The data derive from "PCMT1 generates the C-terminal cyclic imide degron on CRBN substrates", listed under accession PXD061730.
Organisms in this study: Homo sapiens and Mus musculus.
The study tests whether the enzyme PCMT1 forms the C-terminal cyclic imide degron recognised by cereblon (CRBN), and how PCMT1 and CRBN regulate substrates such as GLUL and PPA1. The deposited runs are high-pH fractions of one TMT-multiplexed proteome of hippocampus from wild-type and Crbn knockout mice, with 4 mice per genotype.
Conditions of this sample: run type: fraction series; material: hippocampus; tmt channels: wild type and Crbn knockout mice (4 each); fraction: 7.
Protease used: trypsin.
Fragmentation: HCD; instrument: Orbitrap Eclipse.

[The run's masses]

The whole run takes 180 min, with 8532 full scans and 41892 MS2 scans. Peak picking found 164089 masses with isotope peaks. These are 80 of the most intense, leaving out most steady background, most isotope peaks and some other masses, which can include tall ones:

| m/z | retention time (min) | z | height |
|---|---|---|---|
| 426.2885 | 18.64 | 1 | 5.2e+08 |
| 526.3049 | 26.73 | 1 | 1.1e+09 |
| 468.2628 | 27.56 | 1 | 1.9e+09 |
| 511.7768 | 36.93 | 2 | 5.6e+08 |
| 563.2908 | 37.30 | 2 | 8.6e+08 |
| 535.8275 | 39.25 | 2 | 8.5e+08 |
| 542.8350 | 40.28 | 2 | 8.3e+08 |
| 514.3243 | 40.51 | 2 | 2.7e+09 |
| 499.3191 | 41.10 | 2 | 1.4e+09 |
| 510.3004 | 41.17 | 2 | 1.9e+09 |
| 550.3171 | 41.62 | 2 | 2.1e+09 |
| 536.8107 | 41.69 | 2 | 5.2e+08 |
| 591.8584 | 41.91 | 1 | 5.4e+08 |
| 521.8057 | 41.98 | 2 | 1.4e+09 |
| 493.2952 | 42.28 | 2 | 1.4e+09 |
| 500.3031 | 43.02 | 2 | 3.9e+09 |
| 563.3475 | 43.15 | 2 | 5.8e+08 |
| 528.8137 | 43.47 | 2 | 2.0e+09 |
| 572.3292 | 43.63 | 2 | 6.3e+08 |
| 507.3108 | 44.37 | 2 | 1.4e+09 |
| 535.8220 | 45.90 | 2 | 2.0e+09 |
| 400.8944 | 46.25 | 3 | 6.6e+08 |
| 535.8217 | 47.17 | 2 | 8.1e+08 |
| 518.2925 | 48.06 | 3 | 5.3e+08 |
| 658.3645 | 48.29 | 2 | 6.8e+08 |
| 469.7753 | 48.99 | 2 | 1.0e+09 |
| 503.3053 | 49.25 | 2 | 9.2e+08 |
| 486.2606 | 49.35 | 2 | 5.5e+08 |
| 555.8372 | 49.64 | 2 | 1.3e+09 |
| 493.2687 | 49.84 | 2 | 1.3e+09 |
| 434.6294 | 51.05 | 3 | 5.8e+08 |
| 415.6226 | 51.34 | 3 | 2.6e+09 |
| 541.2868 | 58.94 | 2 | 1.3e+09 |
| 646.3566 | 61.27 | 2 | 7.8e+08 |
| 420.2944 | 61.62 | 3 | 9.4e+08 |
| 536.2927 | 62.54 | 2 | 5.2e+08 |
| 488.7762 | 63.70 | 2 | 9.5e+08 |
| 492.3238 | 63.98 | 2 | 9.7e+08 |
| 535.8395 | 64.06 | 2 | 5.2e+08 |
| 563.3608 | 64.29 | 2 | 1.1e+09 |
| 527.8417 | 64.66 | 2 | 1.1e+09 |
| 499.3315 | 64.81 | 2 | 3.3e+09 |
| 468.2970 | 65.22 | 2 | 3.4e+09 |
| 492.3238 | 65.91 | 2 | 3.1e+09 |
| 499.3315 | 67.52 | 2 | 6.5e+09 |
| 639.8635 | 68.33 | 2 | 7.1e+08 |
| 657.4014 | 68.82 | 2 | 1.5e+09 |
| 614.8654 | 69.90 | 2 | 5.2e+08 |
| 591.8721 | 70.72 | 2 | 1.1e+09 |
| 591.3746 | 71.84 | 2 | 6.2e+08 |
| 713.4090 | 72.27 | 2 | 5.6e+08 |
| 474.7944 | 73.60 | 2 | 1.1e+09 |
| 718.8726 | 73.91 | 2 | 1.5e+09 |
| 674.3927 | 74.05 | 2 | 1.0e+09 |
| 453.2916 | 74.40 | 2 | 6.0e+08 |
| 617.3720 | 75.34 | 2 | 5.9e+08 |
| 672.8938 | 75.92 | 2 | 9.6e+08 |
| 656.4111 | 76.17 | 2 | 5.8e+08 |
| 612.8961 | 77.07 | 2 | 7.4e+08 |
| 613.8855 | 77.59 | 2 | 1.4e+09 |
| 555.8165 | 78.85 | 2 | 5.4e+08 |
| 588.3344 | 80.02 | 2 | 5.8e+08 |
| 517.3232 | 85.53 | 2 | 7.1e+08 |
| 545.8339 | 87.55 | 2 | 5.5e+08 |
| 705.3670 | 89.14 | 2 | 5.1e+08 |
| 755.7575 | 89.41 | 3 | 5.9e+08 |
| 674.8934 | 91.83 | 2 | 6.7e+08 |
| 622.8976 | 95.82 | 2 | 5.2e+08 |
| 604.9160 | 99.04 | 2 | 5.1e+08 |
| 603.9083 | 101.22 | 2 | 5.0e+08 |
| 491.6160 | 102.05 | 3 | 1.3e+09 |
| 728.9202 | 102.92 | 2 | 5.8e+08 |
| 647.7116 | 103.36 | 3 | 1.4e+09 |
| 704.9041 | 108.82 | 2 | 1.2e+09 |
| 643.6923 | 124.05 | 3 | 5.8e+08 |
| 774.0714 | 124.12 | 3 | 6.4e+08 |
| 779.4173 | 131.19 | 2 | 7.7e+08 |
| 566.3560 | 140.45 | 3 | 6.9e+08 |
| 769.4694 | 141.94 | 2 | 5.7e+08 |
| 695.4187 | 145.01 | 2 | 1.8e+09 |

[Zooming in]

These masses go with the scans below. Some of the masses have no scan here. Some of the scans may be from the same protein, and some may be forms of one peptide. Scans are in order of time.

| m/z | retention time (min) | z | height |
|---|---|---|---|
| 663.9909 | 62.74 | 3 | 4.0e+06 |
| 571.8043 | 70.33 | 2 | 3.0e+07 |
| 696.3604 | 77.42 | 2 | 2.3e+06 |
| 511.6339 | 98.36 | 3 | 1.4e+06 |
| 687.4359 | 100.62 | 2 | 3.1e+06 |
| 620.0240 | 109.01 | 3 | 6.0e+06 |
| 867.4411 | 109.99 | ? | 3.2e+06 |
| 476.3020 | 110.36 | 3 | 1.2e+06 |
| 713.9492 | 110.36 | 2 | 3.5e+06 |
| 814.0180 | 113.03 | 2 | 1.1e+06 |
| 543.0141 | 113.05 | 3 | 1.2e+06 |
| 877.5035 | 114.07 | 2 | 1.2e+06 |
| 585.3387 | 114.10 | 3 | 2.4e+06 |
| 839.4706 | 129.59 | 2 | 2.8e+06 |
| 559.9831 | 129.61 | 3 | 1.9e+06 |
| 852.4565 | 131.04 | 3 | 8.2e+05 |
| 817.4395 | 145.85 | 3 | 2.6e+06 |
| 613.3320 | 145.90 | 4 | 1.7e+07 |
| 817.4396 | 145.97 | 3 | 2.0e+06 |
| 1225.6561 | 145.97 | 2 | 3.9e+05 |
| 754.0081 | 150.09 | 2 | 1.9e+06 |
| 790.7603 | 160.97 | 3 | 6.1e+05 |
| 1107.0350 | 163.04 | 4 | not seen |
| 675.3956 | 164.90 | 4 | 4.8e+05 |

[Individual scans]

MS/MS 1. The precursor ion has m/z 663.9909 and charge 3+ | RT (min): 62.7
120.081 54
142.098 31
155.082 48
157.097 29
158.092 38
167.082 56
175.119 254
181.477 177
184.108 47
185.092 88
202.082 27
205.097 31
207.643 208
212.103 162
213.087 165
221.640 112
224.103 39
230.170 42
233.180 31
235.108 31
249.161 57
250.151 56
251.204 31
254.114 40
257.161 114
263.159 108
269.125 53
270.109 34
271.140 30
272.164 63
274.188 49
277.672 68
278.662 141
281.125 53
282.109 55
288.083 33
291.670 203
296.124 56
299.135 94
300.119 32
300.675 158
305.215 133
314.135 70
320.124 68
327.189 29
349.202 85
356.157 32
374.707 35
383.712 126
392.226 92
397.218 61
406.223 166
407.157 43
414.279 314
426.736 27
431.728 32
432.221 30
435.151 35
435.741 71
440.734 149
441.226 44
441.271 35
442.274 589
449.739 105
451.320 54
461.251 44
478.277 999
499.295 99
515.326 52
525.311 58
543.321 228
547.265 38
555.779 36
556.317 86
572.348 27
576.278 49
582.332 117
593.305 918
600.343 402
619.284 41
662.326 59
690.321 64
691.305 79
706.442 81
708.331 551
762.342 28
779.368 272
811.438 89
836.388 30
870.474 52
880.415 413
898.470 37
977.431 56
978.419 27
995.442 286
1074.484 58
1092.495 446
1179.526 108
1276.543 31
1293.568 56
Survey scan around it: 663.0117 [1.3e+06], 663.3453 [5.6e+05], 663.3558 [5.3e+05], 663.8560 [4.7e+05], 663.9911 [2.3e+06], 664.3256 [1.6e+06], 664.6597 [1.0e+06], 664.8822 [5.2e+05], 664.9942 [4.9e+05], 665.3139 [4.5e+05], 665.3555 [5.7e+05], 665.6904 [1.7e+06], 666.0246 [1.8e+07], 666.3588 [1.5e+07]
Labelled peaks: 175.12 is y(1) +R, 274.19 is y(2) +V, 478.28 is y(4) +GF, 593.31 is y(5) +D, 708.33 is y(6) +N[Deamidated], 779.37 is y(7) +A, 880.42 is y(8) +T, 995.44 is y(9) +D, 1092.50 is y(10) +P, 1179.53 is y(11) +S, 1293.57 is y(12) +N, 442.27 is b(1) +[TMTpro]-H, 221.64 is b(1)^2+, 543.32 is b(2) +T, 272.16 is b(2)^2+, 600.34 is b(3) +G, 300.68 is b(3)^2+, 349.20 is b(4)^2+ +P, 811.44 is b(5) +N, 406.22 is b(5)^2+, 898.47 is b(6) +S, 449.74 is b(6)^2+, 555.78 is b(8)^2+ +PD, 158.09 is y(1)-NH3, 257.16 is y(2)-NH3, 461.25 is y(4)-NH3, 576.28 is y(5)-NH3, 690.32 is y(6)-H2O, 691.31 is y(6)-NH3, 762.34 is y(7)-NH3, 977.43 is y(9)-H2O, 978.42 is y(9)-NH3, 1074.48 is y(10)-H2O, 1276.54 is y(12)-NH3, 525.31 is b(2)-H2O, 263.16 is b(2)-H2O^2+, 582.33 is b(3)-H2O, 291.67 is b(3)-H2O^2+, 397.22 is b(5)-H2O^2+, 440.73 is b(6)-H2O^2+, 441.23 is b(6)-NH3^2+, 547.27 is b(8)-NH3^2+, 414.28 is a(1), 515.33 is a(2), 572.35 is a(3), 870.47 is a(6), 155.08 is GP internal, 157.10 is SP-CO internal, 167.08 is SP-H2O internal, 184.11 is PN-CO internal, 185.09 is SP internal, 202.08 is NS internal, 205.10 is GF internal, 212.10 is PN internal, 213.09 is PD internal, 269.13 is GPN internal, 281.13 is PNS-H2O internal, 282.11 is SPD-H2O internal, 288.08 is N[Deamidated]DG internal, 296.12 is PDT-H2O internal, 299.14 is PNS internal, 300.12 is SPD internal, 314.14 is PDT internal, 320.12 is DGF internal, 356.16 is GPNS internal, 435.15 is N[Deamidated]DGF internal, 120.08 is imm. F, 305.22 is tag ion
Call: [TMTpro]-HTGPNSPDTAN[Deamidated]DGFVR
Match confidence: secure, 99%
Lower-ranked matches: -
From: Heterogeneous nuclear ribonucleoprotein H (Hnrnph1, O35737) (or a close relative)

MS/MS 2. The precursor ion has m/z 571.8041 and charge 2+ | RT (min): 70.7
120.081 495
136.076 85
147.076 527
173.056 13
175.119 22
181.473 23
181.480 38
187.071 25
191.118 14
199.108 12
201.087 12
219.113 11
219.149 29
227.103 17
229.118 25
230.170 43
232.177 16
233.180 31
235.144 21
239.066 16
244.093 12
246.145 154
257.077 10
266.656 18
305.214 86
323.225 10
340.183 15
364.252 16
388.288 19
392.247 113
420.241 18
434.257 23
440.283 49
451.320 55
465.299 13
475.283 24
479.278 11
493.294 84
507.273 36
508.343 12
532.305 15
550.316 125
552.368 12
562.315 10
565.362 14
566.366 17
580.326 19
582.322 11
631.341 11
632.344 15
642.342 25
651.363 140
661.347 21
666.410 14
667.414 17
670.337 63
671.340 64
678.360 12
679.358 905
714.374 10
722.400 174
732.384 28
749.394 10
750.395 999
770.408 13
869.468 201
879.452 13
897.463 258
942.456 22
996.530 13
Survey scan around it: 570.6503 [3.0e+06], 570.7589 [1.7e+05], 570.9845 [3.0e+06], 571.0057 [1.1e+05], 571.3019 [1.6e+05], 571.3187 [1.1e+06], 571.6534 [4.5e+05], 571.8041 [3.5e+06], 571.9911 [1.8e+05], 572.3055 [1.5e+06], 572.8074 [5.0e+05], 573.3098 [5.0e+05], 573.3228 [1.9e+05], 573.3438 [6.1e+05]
Labelled peaks: 147.08 is y(1) +Q, 246.15 is y(2) +V, 392.25 is b(1) +[TMTpro]-S, 493.29 is b(2) +T, 550.32 is b(3) +G, 679.36 is b(4) +E, 750.40 is b(5) +A, 897.46 is b(6) +F, 996.53 is b(7) +V, 229.12 is y(2)-NH3, 475.28 is b(2)-H2O, 532.31 is b(3)-H2O, 661.35 is b(4)-H2O, 732.38 is b(5)-H2O, 879.45 is b(6)-H2O, 364.25 is a(1), 465.30 is a(2), 651.36 is a(4), 722.40 is a(5), 869.47 is a(6), 187.07 is GE internal, 191.12 is AF-CO internal, 201.09 is EA internal, 219.11 is AF internal, 120.08 is imm. F, 305.21 is tag ion
Call: [TMTpro]-STGEAFVQ
Match confidence: secure, 99%
Lower-ranked matches: -
From: Heterogeneous nuclear ribonucleoprotein H (Hnrnph1, O35737) (or a close relative)

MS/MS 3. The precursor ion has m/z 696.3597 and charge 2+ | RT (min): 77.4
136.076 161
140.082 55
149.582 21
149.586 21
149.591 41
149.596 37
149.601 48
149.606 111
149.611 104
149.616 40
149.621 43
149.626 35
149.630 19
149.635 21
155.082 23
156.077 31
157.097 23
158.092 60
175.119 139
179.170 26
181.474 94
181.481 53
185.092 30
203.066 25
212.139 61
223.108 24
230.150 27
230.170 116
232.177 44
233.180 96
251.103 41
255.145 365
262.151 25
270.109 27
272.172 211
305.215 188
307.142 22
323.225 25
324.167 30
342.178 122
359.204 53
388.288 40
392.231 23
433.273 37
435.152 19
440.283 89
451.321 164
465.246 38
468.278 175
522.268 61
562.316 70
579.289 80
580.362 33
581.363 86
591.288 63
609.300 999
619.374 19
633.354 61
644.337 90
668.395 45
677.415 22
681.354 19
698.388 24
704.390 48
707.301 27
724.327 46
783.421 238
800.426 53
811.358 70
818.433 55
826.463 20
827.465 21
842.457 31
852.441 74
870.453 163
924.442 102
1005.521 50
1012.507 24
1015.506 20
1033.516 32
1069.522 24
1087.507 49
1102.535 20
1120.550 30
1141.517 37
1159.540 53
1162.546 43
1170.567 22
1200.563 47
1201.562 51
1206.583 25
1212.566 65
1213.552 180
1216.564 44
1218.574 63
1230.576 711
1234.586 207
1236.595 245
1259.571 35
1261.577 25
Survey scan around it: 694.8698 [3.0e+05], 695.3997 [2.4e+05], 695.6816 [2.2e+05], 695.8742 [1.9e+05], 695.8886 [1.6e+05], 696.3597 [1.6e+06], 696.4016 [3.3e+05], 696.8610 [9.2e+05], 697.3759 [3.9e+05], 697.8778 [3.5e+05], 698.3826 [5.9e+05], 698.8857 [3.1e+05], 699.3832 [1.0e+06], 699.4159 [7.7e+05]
Labelled peaks: 175.12 is y(1) +R, 272.17 is y(2) +P, 359.20 is y(3) +S, 522.27 is y(4) +Y, 609.30 is y(5) +S, 724.33 is y(6) +D, 811.36 is y(7) +S, 924.44 is y(8) +L, 468.28 is b(1) +[TMTpro]-Y, 581.36 is b(2) +L, 668.40 is b(3) +S, 783.42 is b(4) +D, 870.45 is b(5) +S, 1033.52 is b(6) +Y, 1120.55 is b(7) +S, 158.09 is y(1)-NH3, 255.15 is y(2)-NH3, 342.18 is y(3)-NH3, 591.29 is y(5)-H2O, 707.30 is y(6)-NH3, 852.44 is b(5)-H2O, 1015.51 is b(6)-H2O, 1102.54 is b(7)-H2O, 440.28 is a(1), 842.46 is a(5), 1005.52 is a(6), 157.10 is SP-CO internal, 185.09 is SP internal, 203.07 is SD internal, 223.11 is SY-CO internal, 251.10 is SY internal, 136.08 is imm. Y, 305.22 is tag ion
Call: [TMTpro]-YLSDSYSPR
Match confidence: secure, 99%
Lower-ranked matches: -
From: Conserved oligomeric Golgi complex subunit 7 (Cog7, Q3UM29)
Likely also present: [TMTpro]-GAEAANVTGPDGVPVEGSR (3+, m/z 696.36): 262.15 is y(2), 433.27 is b(2), 562.32 is b(3), 633.35 is b(4), 644.34 is y(6), 704.39 is b(5), 800.43 is y(8), 818.43 is b(6), 1012.51 is y(10), 1069.52 is y(11)

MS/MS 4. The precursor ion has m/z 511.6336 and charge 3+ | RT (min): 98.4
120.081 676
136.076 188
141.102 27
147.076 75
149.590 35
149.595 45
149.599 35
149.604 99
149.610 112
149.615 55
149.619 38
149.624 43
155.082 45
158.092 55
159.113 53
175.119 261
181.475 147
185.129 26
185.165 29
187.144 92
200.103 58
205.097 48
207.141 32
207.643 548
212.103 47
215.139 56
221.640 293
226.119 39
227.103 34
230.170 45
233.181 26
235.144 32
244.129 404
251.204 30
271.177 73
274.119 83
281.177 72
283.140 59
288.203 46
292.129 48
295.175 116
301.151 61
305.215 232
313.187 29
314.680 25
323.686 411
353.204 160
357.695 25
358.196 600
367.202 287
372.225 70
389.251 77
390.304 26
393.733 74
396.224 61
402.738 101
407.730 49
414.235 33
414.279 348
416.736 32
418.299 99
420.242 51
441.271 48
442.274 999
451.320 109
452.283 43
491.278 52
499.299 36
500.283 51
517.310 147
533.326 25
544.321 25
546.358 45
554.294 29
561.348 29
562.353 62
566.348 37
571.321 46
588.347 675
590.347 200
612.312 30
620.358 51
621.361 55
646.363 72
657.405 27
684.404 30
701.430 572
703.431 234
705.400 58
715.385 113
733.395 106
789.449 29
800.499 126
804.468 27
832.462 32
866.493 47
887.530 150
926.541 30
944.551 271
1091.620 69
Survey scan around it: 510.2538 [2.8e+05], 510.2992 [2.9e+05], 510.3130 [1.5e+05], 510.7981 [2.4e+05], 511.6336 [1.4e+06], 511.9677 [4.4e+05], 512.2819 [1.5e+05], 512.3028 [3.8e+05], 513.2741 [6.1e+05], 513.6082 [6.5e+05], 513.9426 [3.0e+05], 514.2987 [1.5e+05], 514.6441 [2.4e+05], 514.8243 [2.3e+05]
Labelled peaks: 175.12 is y(1) +R, 288.20 is y(2) +I, 389.25 is y(3) +T, 517.31 is y(4) +Q, 588.35 is y(5) +A, 701.43 is y(6) +I, 800.50 is y(7) +V, 887.53 is y(8) +S, 944.55 is y(9) +G, 1091.62 is y(10) +F, 442.27 is b(1) +[TMTpro]-H, 221.64 is b(1)^2+, 295.18 is b(2)^2+ +F, 646.36 is b(3) +G, 323.69 is b(3)^2+, 733.40 is b(4) +S, 367.20 is b(4)^2+, 832.46 is b(5) +V, 416.74 is b(5)^2+, 158.09 is y(1)-NH3, 271.18 is y(2)-NH3, 372.23 is y(3)-NH3, 499.30 is y(4)-H2O, 500.28 is y(4)-NH3, 684.40 is y(6)-NH3, 926.54 is y(9)-H2O, 314.68 is b(3)-H2O^2+, 715.39 is b(4)-H2O, 358.20 is b(4)-H2O^2+, 407.73 is b(5)-H2O^2+, 414.28 is a(1), 561.35 is a(2), 705.40 is a(4), 804.47 is a(5), 185.13 is IA internal, 187.14 is TI-CO internal, 200.10 is AQ internal, 205.10 is FG internal, 215.14 is TI internal, 226.12 is GSV-H2O internal, 244.13 is GSV internal, 274.12 is FGS-H2O internal, 283.14 is AQT-H2O internal, 292.13 is FGS internal, 301.15 is AQT internal, 313.19 is IAQ internal, 414.24 is IAQT internal, 120.08 is imm. F, 305.22 is tag ion
Call: [TMTpro]-HFGSVIAQTIR
Match confidence: secure, 99%
Lower-ranked matches: -
From: FAS-associated factor 1 (Faf1, P54731)

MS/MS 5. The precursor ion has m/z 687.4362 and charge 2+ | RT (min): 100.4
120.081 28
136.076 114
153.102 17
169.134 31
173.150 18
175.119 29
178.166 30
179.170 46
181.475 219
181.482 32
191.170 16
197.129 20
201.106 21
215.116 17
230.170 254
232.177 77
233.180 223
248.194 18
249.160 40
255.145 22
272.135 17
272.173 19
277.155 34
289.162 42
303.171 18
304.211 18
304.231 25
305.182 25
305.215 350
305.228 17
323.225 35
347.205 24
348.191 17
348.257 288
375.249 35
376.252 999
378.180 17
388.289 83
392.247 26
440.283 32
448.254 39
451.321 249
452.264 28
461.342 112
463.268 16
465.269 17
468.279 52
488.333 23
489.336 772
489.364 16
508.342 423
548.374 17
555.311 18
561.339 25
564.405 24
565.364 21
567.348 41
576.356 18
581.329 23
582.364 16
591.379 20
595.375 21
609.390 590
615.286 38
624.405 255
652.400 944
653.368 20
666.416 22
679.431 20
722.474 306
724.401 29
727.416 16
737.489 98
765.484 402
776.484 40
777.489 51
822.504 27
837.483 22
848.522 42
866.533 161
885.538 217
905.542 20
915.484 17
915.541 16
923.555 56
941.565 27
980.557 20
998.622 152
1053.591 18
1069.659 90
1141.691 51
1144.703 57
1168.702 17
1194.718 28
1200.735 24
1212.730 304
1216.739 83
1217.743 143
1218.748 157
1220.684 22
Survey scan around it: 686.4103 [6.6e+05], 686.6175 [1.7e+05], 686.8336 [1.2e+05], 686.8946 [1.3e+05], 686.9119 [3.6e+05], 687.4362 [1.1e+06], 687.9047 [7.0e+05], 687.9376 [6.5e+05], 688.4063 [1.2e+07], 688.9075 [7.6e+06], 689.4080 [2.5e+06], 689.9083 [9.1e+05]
Labelled peaks: 451.32 is y(1) +K[TMTpro], 508.34 is y(2) +G, 609.39 is y(3) +T, 722.47 is y(4) +I, 885.54 is y(5) +Y, 998.62 is y(6) +L, 376.25 is b(1) +[TMTpro]-A, 489.34 is b(2) +L, 652.40 is b(3) +Y, 765.48 is b(4) +I, 866.53 is b(5) +T, 923.56 is b(6) +G, 591.38 is y(3)-H2O, 848.52 is b(5)-H2O, 905.54 is b(6)-H2O, 348.26 is a(1), 461.34 is a(2), 624.41 is a(3), 737.49 is a(4), 249.16 is LY-CO internal, 277.16 is LY internal, 136.08 is imm. Y, 305.22 is tag ion
Call: [TMTpro]-ALYITGK[TMTpro]
Match confidence: secure, 99%
Lower-ranked matches: -
From: Intermembrane lipid transfer protein VPS13A (Vps13a, Q5H8C4)

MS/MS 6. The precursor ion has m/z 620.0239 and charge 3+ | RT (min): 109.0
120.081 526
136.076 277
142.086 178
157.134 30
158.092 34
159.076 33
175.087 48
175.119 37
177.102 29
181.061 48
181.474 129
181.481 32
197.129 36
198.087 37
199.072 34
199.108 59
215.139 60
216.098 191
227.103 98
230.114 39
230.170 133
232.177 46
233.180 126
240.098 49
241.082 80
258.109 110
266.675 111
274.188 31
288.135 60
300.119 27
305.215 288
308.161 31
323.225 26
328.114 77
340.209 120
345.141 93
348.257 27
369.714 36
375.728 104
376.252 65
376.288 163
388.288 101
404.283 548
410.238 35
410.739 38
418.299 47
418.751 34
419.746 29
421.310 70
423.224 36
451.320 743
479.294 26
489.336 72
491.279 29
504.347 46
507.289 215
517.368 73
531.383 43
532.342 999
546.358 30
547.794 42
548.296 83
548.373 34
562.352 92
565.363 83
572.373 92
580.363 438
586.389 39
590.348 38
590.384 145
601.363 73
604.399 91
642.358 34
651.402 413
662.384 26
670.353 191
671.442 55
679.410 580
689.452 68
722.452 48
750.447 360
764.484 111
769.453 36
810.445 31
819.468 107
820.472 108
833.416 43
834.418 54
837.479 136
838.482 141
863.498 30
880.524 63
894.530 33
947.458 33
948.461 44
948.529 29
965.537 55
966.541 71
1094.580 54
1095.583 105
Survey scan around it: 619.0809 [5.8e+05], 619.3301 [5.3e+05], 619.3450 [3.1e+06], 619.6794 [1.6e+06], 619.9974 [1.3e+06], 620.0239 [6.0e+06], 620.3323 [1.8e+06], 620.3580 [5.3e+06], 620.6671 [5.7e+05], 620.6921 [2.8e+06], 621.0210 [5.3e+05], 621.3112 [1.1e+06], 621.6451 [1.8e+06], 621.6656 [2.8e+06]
Labelled peaks: 451.32 is y(1) +K[TMTpro], 580.36 is y(2) +E, 651.40 is y(3) +A, 764.48 is y(4) +I, 404.28 is b(1) +[TMTpro]-V, 532.34 is b(2) +Q, 679.41 is b(3) +F, 750.45 is b(4) +A, 837.48 is b(5) +S, 965.54 is b(6) +Q, 1094.58 is b(7) +E, 562.35 is y(2)-H2O, 662.38 is b(3)-NH3, 819.47 is b(5)-H2O, 376.29 is a(1), 504.35 is a(2), 722.45 is a(4), 159.08 is AS internal, 198.09 is SQ-H2O internal, 216.10 is SQ internal, 230.11 is QE-CO internal, 240.10 is QE-H2O internal, 258.11 is QE internal, 345.14 is SQE internal, 120.08 is imm. F, 305.22 is tag ion, 820.47 is b(5)-H2O isotope, 838.48 is b(5) isotope
Call: [TMTpro]-VQFASQEIAEK[TMTpro]
Match confidence: favoured, 75%
Lower-ranked matches: [TMTpro]-VQFASQELAEK[TMTpro] [outside chance, 25%]
From: Heterogeneous nuclear ribonucleoprotein H (Hnrnph1, O35737) (or a close relative)

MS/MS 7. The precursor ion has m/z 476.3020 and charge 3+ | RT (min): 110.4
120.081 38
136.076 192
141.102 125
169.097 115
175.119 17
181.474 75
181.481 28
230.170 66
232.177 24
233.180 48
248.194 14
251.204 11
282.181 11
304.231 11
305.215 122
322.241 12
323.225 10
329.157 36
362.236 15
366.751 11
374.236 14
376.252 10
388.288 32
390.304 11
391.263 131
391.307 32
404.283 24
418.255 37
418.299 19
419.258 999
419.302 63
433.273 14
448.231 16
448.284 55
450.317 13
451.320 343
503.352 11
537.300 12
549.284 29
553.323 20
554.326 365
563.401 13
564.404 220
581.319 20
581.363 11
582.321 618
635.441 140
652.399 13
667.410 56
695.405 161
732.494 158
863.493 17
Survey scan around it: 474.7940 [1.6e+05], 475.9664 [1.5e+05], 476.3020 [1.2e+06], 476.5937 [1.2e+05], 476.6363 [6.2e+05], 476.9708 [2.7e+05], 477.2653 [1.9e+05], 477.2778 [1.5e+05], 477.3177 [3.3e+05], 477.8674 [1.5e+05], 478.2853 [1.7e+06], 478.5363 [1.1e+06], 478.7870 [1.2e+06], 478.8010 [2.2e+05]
Labelled peaks: 451.32 is y(1) +K[TMTpro], 564.40 is y(2) +L, 635.44 is y(3) +A, 732.49 is y(4) +P, 366.75 is y(4)^2+, 419.26 is b(1) +[TMTpro]-N, 582.32 is b(2) +Y, 695.41 is b(3) +L, 863.49 is b(5) +PA, 391.26 is a(1), 554.33 is a(2), 667.41 is a(3), 141.10 is PA-CO internal, 169.10 is PA internal, 282.18 is LPA internal, 136.08 is imm. Y, 305.22 is tag ion
Call: [TMTpro]-NYLPALK[TMTpro]
Match confidence: secure, 98%
Lower-ranked matches: -
From: Intermembrane lipid transfer protein VPS13A (Vps13a, Q5H8C4)

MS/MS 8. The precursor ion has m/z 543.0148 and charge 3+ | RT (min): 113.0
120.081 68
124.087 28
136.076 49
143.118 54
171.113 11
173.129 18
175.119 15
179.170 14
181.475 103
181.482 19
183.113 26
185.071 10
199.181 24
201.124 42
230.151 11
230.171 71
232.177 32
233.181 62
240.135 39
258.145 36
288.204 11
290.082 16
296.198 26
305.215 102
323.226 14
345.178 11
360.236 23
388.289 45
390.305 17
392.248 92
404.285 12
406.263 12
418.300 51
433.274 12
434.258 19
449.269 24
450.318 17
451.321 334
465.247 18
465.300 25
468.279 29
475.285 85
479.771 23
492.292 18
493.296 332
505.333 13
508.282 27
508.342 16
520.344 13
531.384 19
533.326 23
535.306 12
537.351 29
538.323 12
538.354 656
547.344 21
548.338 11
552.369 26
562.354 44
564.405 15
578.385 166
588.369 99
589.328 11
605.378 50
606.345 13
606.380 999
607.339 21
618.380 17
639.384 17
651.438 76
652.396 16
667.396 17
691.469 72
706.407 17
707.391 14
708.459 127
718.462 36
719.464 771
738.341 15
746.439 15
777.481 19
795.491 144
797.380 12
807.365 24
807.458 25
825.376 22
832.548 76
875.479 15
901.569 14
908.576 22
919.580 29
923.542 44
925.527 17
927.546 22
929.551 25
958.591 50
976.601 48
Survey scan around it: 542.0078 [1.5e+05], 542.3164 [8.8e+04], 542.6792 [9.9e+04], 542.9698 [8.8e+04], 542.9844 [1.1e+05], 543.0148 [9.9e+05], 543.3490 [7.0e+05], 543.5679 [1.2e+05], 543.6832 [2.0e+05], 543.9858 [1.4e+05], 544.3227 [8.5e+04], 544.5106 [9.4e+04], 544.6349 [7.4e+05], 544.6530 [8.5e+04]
Labelled peaks: 451.32 is y(1) +K[TMTpro], 538.35 is y(2) +S, 651.44 is y(3) +I, 708.46 is y(4) +G, 795.49 is y(5) +S, 908.58 is y(6) +I, 392.25 is b(1) +[TMTpro]-S, 493.30 is b(2) +T, 606.38 is b(3) +I, 719.46 is b(4) +I, 832.55 is b(5) +I, 919.58 is b(6) +S, 976.60 is b(7) +G, 520.34 is y(2)-H2O, 777.48 is y(5)-H2O, 475.29 is b(2)-H2O, 588.37 is b(3)-H2O, 901.57 is b(6)-H2O, 958.59 is b(7)-H2O, 465.30 is a(2), 578.39 is a(3), 691.47 is a(4), 143.12 is GI-CO internal, 171.11 is GI internal, 173.13 is IS-CO internal, 183.11 is IS-H2O internal, 201.12 is IS internal, 240.14 is ISG-H2O internal, 258.15 is ISG internal, 345.18 is SGIS internal, 305.22 is tag ion
Call: [TMTpro]-STIIISGISK[TMTpro]
Match confidence: secure, 99%
Lower-ranked matches: -
From: C2 domain-containing protein 2 (C2cd2, E9Q3C1)

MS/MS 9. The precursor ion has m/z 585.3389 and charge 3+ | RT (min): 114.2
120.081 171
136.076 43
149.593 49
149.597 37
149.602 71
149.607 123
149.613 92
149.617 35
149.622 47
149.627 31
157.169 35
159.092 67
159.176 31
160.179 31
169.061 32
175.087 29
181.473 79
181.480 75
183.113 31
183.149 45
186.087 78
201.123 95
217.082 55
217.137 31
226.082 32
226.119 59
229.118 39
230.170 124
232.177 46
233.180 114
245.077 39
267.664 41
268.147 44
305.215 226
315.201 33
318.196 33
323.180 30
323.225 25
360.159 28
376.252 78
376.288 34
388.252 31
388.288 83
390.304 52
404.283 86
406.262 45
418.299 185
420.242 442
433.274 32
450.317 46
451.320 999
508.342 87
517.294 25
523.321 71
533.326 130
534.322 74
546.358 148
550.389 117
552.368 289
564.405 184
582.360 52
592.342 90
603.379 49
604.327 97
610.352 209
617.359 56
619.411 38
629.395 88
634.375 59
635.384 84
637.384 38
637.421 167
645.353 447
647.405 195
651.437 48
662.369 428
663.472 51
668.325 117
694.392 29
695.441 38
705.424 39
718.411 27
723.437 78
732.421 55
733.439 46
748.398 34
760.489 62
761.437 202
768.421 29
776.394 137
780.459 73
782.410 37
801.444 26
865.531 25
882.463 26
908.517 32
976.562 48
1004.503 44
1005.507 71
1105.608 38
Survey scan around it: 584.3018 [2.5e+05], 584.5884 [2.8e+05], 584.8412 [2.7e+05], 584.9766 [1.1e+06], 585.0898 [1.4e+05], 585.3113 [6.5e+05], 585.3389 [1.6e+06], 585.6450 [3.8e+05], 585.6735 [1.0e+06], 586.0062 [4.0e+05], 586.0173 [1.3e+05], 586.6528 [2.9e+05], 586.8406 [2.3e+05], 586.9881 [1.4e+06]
Labelled peaks: 451.32 is y(1) +K[TMTpro], 550.39 is y(2) +V, 637.42 is y(3) +S, 865.53 is y(5) +DI, 433.27 is y(5)^2+, 420.24 is b(1) +[TMTpro]-D, 517.29 is b(2) +P, 645.35 is b(3) +Q, 776.39 is b(4) +M, 1004.50 is b(6) +ID, 619.41 is y(3)-H2O, 610.35 is y(8)-H2O^2+, 617.36 is a(3), 748.40 is a(4), 360.16 is MID internal, 305.22 is tag ion
Call: [TMTpro]-DPQMIDISVK[TMTpro]
Match confidence: secure, 99%
Lower-ranked matches: -
From: Intermembrane lipid transfer protein VPS13A (Vps13a, Q5H8C4)

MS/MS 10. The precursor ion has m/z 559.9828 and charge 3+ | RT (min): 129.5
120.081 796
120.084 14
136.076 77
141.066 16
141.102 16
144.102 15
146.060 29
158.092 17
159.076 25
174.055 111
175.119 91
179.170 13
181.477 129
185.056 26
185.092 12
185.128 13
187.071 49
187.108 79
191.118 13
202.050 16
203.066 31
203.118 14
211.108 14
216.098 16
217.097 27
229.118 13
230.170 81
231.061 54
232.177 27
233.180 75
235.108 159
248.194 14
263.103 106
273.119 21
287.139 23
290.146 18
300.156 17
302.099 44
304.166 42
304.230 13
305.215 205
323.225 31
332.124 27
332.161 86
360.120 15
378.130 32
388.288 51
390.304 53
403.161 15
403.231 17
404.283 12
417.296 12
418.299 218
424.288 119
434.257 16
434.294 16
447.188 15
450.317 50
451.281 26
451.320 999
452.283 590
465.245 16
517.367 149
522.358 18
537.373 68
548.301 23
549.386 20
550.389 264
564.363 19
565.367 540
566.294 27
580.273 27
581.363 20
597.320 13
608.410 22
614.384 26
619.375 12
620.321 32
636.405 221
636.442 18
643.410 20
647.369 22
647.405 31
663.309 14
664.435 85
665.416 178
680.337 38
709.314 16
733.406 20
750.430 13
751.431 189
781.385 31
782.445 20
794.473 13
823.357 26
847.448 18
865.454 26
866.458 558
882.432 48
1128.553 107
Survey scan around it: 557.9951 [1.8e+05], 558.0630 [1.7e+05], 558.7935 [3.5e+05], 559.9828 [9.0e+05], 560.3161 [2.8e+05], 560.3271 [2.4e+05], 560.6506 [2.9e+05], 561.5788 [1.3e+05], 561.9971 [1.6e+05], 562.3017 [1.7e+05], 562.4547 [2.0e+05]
Labelled peaks: 451.32 is y(1) +K[TMTpro], 550.39 is y(2) +V, 665.42 is y(3) +D, 452.28 is b(1) +[TMTpro]-F, 565.37 is b(2) +L, 636.41 is b(3) +A, 751.43 is b(4) +D, 866.46 is b(5) +D, 1128.55 is b(7) +FD, 434.29 is y(1)-NH3, 647.41 is y(3)-H2O, 794.47 is y(4)-H2O, 424.29 is a(1), 537.37 is a(2), 608.41 is a(3), 159.08 is AD-CO internal, 185.13 is LA internal, 187.07 is AD internal, 203.07 is DD-CO internal, 231.06 is DD internal, 235.11 is DF-CO internal, 263.10 is DF internal, 300.16 is LAD internal, 302.10 is ADD internal, 378.13 is DDF internal, 120.08 is imm. F, 305.22 is tag ion
Call: [TMTpro]-FLADDFDVK[TMTpro]
Match confidence: secure, 99%
Lower-ranked matches: -
From: Conserved oligomeric Golgi complex subunit 7 (Cog7, Q3UM29)

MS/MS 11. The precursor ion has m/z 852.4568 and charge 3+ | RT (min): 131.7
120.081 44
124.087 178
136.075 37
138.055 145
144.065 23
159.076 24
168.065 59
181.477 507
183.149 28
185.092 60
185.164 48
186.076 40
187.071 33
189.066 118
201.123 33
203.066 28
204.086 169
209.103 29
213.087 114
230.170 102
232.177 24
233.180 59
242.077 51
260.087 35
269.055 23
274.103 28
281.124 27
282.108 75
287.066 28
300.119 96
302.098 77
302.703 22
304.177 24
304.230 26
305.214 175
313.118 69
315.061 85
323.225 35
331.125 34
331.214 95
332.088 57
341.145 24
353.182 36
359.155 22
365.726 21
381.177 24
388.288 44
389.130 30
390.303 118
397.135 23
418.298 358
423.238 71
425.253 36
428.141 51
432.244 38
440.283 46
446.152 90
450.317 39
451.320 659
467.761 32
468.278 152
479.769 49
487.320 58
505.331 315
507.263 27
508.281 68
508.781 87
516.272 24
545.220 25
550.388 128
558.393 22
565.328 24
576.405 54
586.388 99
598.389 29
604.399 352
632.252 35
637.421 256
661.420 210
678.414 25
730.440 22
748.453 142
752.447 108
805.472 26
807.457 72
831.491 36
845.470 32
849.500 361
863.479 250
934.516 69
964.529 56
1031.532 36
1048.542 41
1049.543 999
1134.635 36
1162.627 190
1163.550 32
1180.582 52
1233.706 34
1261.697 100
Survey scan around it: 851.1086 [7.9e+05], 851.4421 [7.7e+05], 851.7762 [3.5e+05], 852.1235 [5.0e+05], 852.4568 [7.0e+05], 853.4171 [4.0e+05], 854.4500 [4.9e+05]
Labelled peaks: none
Call: no confident match

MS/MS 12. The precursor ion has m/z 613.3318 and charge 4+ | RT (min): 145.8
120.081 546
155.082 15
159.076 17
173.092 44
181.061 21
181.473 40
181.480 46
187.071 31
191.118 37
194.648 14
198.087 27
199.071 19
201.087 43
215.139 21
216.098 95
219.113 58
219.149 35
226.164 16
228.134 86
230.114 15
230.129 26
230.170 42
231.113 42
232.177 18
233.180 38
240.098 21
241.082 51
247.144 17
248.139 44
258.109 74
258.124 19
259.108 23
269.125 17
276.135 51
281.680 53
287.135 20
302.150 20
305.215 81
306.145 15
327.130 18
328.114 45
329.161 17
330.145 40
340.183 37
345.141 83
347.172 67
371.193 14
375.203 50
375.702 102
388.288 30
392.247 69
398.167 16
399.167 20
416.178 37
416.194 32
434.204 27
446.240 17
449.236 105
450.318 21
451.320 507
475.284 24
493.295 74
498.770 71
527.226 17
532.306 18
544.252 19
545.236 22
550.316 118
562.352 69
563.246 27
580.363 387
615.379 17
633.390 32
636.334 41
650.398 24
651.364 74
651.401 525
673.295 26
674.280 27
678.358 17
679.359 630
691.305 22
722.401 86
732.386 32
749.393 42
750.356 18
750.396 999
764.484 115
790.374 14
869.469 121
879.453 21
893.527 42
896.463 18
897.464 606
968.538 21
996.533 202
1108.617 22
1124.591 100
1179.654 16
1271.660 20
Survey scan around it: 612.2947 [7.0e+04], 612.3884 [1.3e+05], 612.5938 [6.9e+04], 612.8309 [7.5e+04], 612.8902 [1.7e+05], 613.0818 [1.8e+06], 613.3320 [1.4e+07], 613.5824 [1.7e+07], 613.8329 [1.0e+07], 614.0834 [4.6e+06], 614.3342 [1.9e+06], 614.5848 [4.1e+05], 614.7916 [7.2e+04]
Against scan 2, this peptide measures about 1307.70 Da heavier. Shared peaks include that scan's b(1), b(2), b(3), b(4), b(5), b(6) and b(7).
Labelled peaks: 451.32 is y(1) +K[TMTpro], 226.16 is y(1)^2+, 580.36 is y(2) +E, 651.40 is y(3) +A, 764.48 is y(4) +I, 893.53 is y(5) +E, 1108.62 is y(7) +SQ, 1179.65 is y(8) +A, 392.25 is b(1) +[TMTpro]-S, 493.30 is b(2) +T, 550.32 is b(3) +G, 679.36 is b(4) +E, 750.40 is b(5) +A, 897.46 is b(6) +F, 996.53 is b(7) +V, 1124.59 is b(8) +Q, 1271.66 is b(9) +F, 562.35 is y(2)-H2O, 281.68 is y(2)-H2O^2+, 633.39 is y(3)-H2O, 475.28 is b(2)-H2O, 532.31 is b(3)-H2O, 732.39 is b(5)-H2O, 879.45 is b(6)-H2O, 651.36 is a(4), 722.40 is a(5), 869.47 is a(6), 968.54 is a(7), 159.08 is TG internal, 173.09 is EA-CO internal, 187.07 is GE internal, 191.12 is AF-CO internal, 198.09 is SQ-H2O internal, 201.09 is EA internal, 216.10 is SQ internal, 219.11 is AF internal, 219.15 is FV-CO internal, 228.13 is VQ internal, 230.11 is QE-CO internal, 240.10 is QE-H2O internal, 247.14 is FV internal, 248.14 is QF-CO internal, 258.11 is QE internal, 269.13 is ASQ-H2O internal, 276.14 is QF internal, 287.14 is ASQ internal, 306.15 is FAS internal, 327.13 is SQE-H2O internal, 345.14 is SQE internal, 347.17 is QFA internal, 371.19 is QEI internal, 375.20 is FVQ internal, 416.18 is ASQE internal, 434.20 is QFAS internal, 446.24 is AFVQ internal, 120.08 is imm. F, 305.22 is tag ion
Call: [TMTpro]-STGEAFVQFASQEIAEK[TMTpro]
Match confidence: secure, 99%
Lower-ranked matches: -
From: Heterogeneous nuclear ribonucleoprotein H (Hnrnph1, O35737) (or a close relative)

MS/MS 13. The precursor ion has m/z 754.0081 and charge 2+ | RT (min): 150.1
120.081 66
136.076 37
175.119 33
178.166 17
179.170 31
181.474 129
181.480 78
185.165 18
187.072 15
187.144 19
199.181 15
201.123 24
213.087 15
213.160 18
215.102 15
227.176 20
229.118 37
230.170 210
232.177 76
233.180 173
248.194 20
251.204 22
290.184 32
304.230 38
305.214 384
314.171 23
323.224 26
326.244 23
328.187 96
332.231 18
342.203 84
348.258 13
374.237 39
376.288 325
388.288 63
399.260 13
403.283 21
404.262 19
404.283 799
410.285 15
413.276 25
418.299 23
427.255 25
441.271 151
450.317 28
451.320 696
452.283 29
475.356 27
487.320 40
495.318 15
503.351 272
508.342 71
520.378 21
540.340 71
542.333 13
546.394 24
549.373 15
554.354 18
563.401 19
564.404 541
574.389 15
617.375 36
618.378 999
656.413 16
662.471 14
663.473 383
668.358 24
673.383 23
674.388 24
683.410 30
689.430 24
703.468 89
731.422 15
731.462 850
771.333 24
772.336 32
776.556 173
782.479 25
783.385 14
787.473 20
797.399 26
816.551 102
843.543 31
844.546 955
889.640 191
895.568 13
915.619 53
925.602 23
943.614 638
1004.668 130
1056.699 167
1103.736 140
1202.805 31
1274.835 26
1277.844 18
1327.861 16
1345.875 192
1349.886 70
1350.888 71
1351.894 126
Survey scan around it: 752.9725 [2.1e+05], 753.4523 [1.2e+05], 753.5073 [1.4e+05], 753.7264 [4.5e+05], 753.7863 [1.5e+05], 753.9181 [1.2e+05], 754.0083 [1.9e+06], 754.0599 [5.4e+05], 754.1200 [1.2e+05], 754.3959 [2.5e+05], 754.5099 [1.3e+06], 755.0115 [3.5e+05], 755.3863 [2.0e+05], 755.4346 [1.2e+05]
Labelled peaks: 451.32 is y(1) +K[TMTpro], 564.40 is y(2) +I, 663.47 is y(3) +V, 776.56 is y(4) +L, 889.64 is y(5) +L, 1004.67 is y(6) +D, 1103.74 is y(7) +V, 404.28 is b(1) +[TMTpro]-V, 503.35 is b(2) +V, 618.38 is b(3) +D, 731.46 is b(4) +L, 844.55 is b(5) +L, 943.61 is b(6) +V, 1056.70 is b(7) +I, 546.39 is y(2)-H2O, 925.60 is b(6)-H2O, 376.29 is a(1), 475.36 is a(2), 703.47 is a(4), 816.55 is a(5), 915.62 is a(6), 185.17 is LV-CO internal, 199.18 is LL-CO internal, 201.12 is DL-CO internal, 213.16 is LV internal, 215.10 is VD internal, 227.18 is LL internal, 229.12 is DL internal, 326.24 is LLV internal, 328.19 is VDL internal, 342.20 is DLL internal, 441.27 is VDLL internal, 305.21 is tag ion
Call: [TMTpro]-VVDLLVIK[TMTpro]
Match confidence: secure, 99%
Lower-ranked matches: -
From: NADH dehydrogenase [ubiquinone] 1 alpha subcomplex subunit 6 (Ndufa6, Q9CQZ5)

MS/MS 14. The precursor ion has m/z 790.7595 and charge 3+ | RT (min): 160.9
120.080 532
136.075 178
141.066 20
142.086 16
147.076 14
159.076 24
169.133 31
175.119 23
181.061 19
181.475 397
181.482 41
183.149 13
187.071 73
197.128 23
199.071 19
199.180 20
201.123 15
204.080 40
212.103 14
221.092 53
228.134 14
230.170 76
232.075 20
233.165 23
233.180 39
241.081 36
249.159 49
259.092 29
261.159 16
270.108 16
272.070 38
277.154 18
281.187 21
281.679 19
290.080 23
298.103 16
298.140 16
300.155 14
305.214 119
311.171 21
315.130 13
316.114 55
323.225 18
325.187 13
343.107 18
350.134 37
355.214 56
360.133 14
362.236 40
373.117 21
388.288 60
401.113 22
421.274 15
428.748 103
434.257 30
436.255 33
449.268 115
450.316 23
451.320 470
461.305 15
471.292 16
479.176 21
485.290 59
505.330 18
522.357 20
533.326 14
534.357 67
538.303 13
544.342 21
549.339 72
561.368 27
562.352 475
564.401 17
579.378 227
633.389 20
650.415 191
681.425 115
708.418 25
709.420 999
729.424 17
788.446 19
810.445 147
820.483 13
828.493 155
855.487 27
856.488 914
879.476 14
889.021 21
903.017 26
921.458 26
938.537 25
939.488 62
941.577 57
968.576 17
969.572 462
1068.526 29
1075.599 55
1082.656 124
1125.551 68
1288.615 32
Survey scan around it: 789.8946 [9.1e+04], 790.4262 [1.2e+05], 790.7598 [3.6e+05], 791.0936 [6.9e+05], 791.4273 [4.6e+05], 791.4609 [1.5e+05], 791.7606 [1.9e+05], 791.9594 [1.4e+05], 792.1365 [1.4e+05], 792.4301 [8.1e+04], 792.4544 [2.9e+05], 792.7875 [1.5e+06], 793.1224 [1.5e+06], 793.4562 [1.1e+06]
Labelled peaks: 451.32 is y(1) +K[TMTpro], 579.38 is y(2) +Q, 650.42 is y(3) +A, 810.45 is y(4) +C[Carbamidomethyl], 939.49 is y(5) +E, 1068.53 is y(6) +E, 1125.55 is y(7) +G, 1288.62 is y(8) +Y, 362.24 is b(1) +[TMTpro]-G, 449.27 is b(2) +S, 562.35 is b(3) +L, 709.42 is b(4) +F, 856.49 is b(5) +F, 969.57 is b(6) +L, 1082.66 is b(7) +L, 561.37 is y(2)-H2O, 281.68 is y(2)-NH3^2+, 633.39 is y(3)-NH3, 544.34 is b(3)-H2O, 421.27 is a(2), 534.36 is a(3), 681.43 is a(4), 828.49 is a(5), 941.58 is a(6), 159.08 is GE-CO internal, 187.07 is GE internal, 201.12 is SL internal, 204.08 is C[Carbamidomethyl]A-CO internal, 221.09 is YG internal, 232.08 is C[Carbamidomethyl]A internal, 233.17 is LF-CO internal, 241.08 is EE-H2O internal, 249.16 is LY-CO internal, 259.09 is EE internal, 261.16 is LF internal, 272.07 is EC[Carbamidomethyl]-H2O internal, 277.15 is LY internal, 290.08 is EC[Carbamidomethyl] internal, 298.10 is GEE-H2O internal, 316.11 is GEE internal, 350.13 is YGE internal, 360.13 is C[Carbamidomethyl]AQ internal, 479.18 is YGEE internal, 120.08 is imm. F, 136.08 is imm. Y, 305.21 is tag ion
Call: [TMTpro]-GSLFFLLYGEEC[Carbamidomethyl]AQK[TMTpro]
Match confidence: secure, 99%
Lower-ranked matches: -
From: Armadillo repeat-containing protein 10 (Armc10, Q9D0L7)

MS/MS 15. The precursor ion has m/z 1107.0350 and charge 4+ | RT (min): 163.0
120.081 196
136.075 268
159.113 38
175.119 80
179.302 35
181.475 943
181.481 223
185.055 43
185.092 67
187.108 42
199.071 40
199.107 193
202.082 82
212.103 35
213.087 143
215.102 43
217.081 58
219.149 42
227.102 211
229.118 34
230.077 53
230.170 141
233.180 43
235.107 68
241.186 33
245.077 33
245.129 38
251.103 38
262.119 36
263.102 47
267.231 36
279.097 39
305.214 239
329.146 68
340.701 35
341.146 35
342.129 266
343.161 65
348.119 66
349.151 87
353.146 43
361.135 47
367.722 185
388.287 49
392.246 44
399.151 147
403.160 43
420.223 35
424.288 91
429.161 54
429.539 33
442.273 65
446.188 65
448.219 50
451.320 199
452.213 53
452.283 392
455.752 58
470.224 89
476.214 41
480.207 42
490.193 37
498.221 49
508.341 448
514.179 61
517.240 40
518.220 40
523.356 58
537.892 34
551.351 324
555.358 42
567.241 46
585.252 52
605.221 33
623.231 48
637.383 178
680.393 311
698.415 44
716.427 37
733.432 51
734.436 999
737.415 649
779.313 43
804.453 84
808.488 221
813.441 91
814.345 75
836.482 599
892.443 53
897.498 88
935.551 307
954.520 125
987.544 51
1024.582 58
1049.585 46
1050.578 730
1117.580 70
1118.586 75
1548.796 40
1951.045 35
Labelled peaks: 451.32 is y(1) +K[TMTpro], 508.34 is y(2) +G, 637.38 is y(3) +E, 734.44 is y(4) +P, 367.72 is y(4)^2+, 897.50 is y(5) +Y, 954.52 is y(6) +G, 1117.58 is y(7) +Y, 452.28 is b(1) +[TMTpro]-F, 551.35 is b(2) +V, 680.39 is b(3) +E, 737.42 is b(4) +G, 836.48 is b(5) +V, 935.55 is b(6) +V, 1050.58 is b(7) +D, 716.43 is y(4)-H2O, 424.29 is a(1), 523.36 is a(2), 808.49 is a(5), 159.11 is VS-CO internal, 185.09 is DP-CO internal, 187.11 is VS internal, 199.07 is TD-H2O internal, 199.11 is PE-CO internal, 202.08 is SN internal, 213.09 is DP internal, 215.10 is VD internal, 217.08 is TD internal, 227.10 is PE internal, 229.12 is VE internal, 230.08 is DN internal, 235.11 is DF-CO internal, 245.08 is ED internal, 251.10 is YS internal, 262.12 is NF internal, 263.10 is DF internal, 279.10 is DY internal, 329.15 is VDN internal, 342.13 is DPE internal, 343.16 is DNL internal, 349.15 is SNF internal, 361.14 is SGTD internal, 399.15 is PEDG internal, 448.22 is VSNF internal, 476.21 is NFVD internal, 498.22 is PEDGV internal, 585.25 is PEDGVS internal, 120.08 is imm. F, 136.08 is imm. Y, 305.21 is tag ion, 1118.59 is y(7) isotope
Call: [TMTpro]-FVEGVVDPEDGVSGTDFDYSVSNFVDNLYGYPEGK[TMTpro]
Match confidence: probable, 90%
Lower-ranked matches: -
From: Neuroligin-3 (Nlgn3, Q8BYM5)

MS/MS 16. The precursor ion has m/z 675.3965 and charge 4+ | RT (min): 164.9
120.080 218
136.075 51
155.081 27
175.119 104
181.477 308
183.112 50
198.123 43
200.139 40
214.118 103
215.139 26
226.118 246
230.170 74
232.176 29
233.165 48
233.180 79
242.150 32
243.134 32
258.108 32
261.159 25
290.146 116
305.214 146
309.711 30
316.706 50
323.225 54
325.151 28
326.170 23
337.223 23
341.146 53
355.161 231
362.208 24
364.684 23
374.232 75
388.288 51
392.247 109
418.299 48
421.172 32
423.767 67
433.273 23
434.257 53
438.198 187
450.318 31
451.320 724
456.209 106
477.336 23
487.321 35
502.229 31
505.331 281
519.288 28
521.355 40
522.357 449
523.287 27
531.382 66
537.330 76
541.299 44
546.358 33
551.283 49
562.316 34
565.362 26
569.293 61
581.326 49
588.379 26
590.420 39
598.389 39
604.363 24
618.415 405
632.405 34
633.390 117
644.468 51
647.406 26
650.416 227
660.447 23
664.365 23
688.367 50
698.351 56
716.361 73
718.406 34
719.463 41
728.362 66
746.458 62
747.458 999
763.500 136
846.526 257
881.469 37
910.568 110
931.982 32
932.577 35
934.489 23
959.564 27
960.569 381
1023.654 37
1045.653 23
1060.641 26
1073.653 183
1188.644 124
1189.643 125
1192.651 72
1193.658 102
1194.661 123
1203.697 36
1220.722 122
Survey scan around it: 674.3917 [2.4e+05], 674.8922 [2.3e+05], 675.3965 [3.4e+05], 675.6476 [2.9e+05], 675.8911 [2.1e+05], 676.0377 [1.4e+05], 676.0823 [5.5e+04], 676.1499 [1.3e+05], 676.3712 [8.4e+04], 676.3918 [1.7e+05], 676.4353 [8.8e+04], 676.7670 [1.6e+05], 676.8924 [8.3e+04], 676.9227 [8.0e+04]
Labelled peaks: 451.32 is y(1) +K[TMTpro], 522.36 is y(2) +A, 650.42 is y(3) +Q, 763.50 is y(4) +L, 910.57 is y(5) +F, 1023.65 is y(6) +L, 392.25 is b(1) +[TMTpro]-S, 505.33 is b(2) +L, 618.42 is b(3) +L, 747.46 is b(4) +E, 846.53 is b(5) +V, 960.57 is b(6) +N, 1073.65 is b(7) +L, 1220.72 is b(8) +F, 632.41 is y(3)-H2O, 633.39 is y(3)-NH3, 487.32 is b(2)-H2O, 1203.70 is b(8)-NH3, 477.34 is a(2), 590.42 is a(3), 719.46 is a(4), 932.58 is a(6), 1045.65 is a(7), 198.12 is PQ-CO internal, 214.12 is VN internal, 215.14 is TL internal, 226.12 is PQ internal, 233.17 is LF-CO internal, 242.15 is LQ internal, 243.13 is LE internal, 258.11 is QE internal, 261.16 is LF internal, 355.16 is PQE internal, 362.21 is TLF internal, 456.21 is PQET internal, 502.23 is FPQE internal, 569.29 is PQETL internal, 716.36 is PQETLF internal, 120.08 is imm. F, 305.21 is tag ion
Call: [TMTpro]-SLLEVNLFPQETLFLQAK[TMTpro]
Match confidence: secure, 99%
Lower-ranked matches: -
From: FAS-associated factor 1 (Faf1, P54731)

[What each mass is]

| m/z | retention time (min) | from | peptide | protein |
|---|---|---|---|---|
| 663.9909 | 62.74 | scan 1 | [TMTpro]-HTGPNSPDTAN[Deamidated]DGFVR | Hnrnph1 (or a close relative) |
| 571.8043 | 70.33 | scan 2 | [TMTpro]-STGEAFVQ | Hnrnph1 (or a close relative) |
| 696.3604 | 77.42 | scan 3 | [TMTpro]-YLSDSYSPR | Cog7 |
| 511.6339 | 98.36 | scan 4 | [TMTpro]-HFGSVIAQTIR | Faf1 |
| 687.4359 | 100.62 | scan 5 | [TMTpro]-ALYITGK[TMTpro] | Vps13a |
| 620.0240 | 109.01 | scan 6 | [TMTpro]-VQFASQEIAEK[TMTpro] (I or L uncertain) | Hnrnph1 (or a close relative) |
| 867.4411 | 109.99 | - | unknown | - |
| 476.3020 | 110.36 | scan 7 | [TMTpro]-NYLPALK[TMTpro] | Vps13a |
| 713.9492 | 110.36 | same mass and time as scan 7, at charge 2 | [TMTpro]-NYLPALK[TMTpro] | Vps13a |
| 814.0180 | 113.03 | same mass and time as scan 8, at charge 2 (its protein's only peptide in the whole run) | [TMTpro]-STIIISGISK[TMTpro] | C2cd2 (rests on one peptide) |
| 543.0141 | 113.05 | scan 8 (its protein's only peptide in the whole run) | [TMTpro]-STIIISGISK[TMTpro] | C2cd2 (rests on one peptide) |
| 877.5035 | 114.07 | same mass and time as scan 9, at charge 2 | [TMTpro]-DPQMIDISVK[TMTpro] | Vps13a |
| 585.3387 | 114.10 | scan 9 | [TMTpro]-DPQMIDISVK[TMTpro] | Vps13a |
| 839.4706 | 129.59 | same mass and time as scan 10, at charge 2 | [TMTpro]-FLADDFDVK[TMTpro] | Cog7 |
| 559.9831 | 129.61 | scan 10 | [TMTpro]-FLADDFDVK[TMTpro] | Cog7 |
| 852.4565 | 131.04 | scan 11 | unknown | - |
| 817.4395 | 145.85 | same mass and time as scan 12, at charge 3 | [TMTpro]-STGEAFVQFASQEIAEK[TMTpro] | Hnrnph1 (or a close relative) |
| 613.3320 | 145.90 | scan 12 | [TMTpro]-STGEAFVQFASQEIAEK[TMTpro] | Hnrnph1 (or a close relative) |
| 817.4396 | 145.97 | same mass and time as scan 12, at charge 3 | [TMTpro]-STGEAFVQFASQEIAEK[TMTpro] | Hnrnph1 (or a close relative) |
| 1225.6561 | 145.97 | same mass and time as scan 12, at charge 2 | [TMTpro]-STGEAFVQFASQEIAEK[TMTpro] | Hnrnph1 (or a close relative) |
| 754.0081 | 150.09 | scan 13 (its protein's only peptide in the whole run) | [TMTpro]-VVDLLVIK[TMTpro] | Ndufa6 (rests on one peptide) |
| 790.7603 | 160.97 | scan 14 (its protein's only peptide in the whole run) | [TMTpro]-GSLFFLLYGEEC[Carbamidomethyl]AQK[TMTpro] | Armc10 (rests on one peptide) |
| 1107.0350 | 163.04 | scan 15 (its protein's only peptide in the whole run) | [TMTpro]-FVEGVVDPEDGVSGTDFDYSVSNFVDNLYGYPEGK[TMTpro] | Nlgn3 (rests on one peptide) |
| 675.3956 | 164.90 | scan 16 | [TMTpro]-SLLEVNLFPQETLFLQAK[TMTpro] | Faf1 |

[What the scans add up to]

- Scans 1, 2, 6 and 12: 4 peptides of Heterogeneous nuclear ribonucleoprotein H (Hnrnph1, O35737). These scans cover residues 99-114 and 151-167 of its 449 residues. Each could also come from a close relative.
- Scans 3 and 10: 2 peptides of Conserved oligomeric Golgi complex subunit 7 (Cog7, Q3UM29). These scans cover residues 6-14 and 500-508 of its 770 residues.
- Scans 4 and 16: 2 peptides of FAS-associated factor 1 (Faf1, P54731). These scans cover residues 430-440 and 631-648 of its 649 residues.
- Scans 5, 7 and 9: 3 peptides of Intermembrane lipid transfer protein VPS13A (Vps13a, Q5H8C4). These scans cover residues 1110-1116, 1631-1640 and 2617-2623 of its 3166 residues.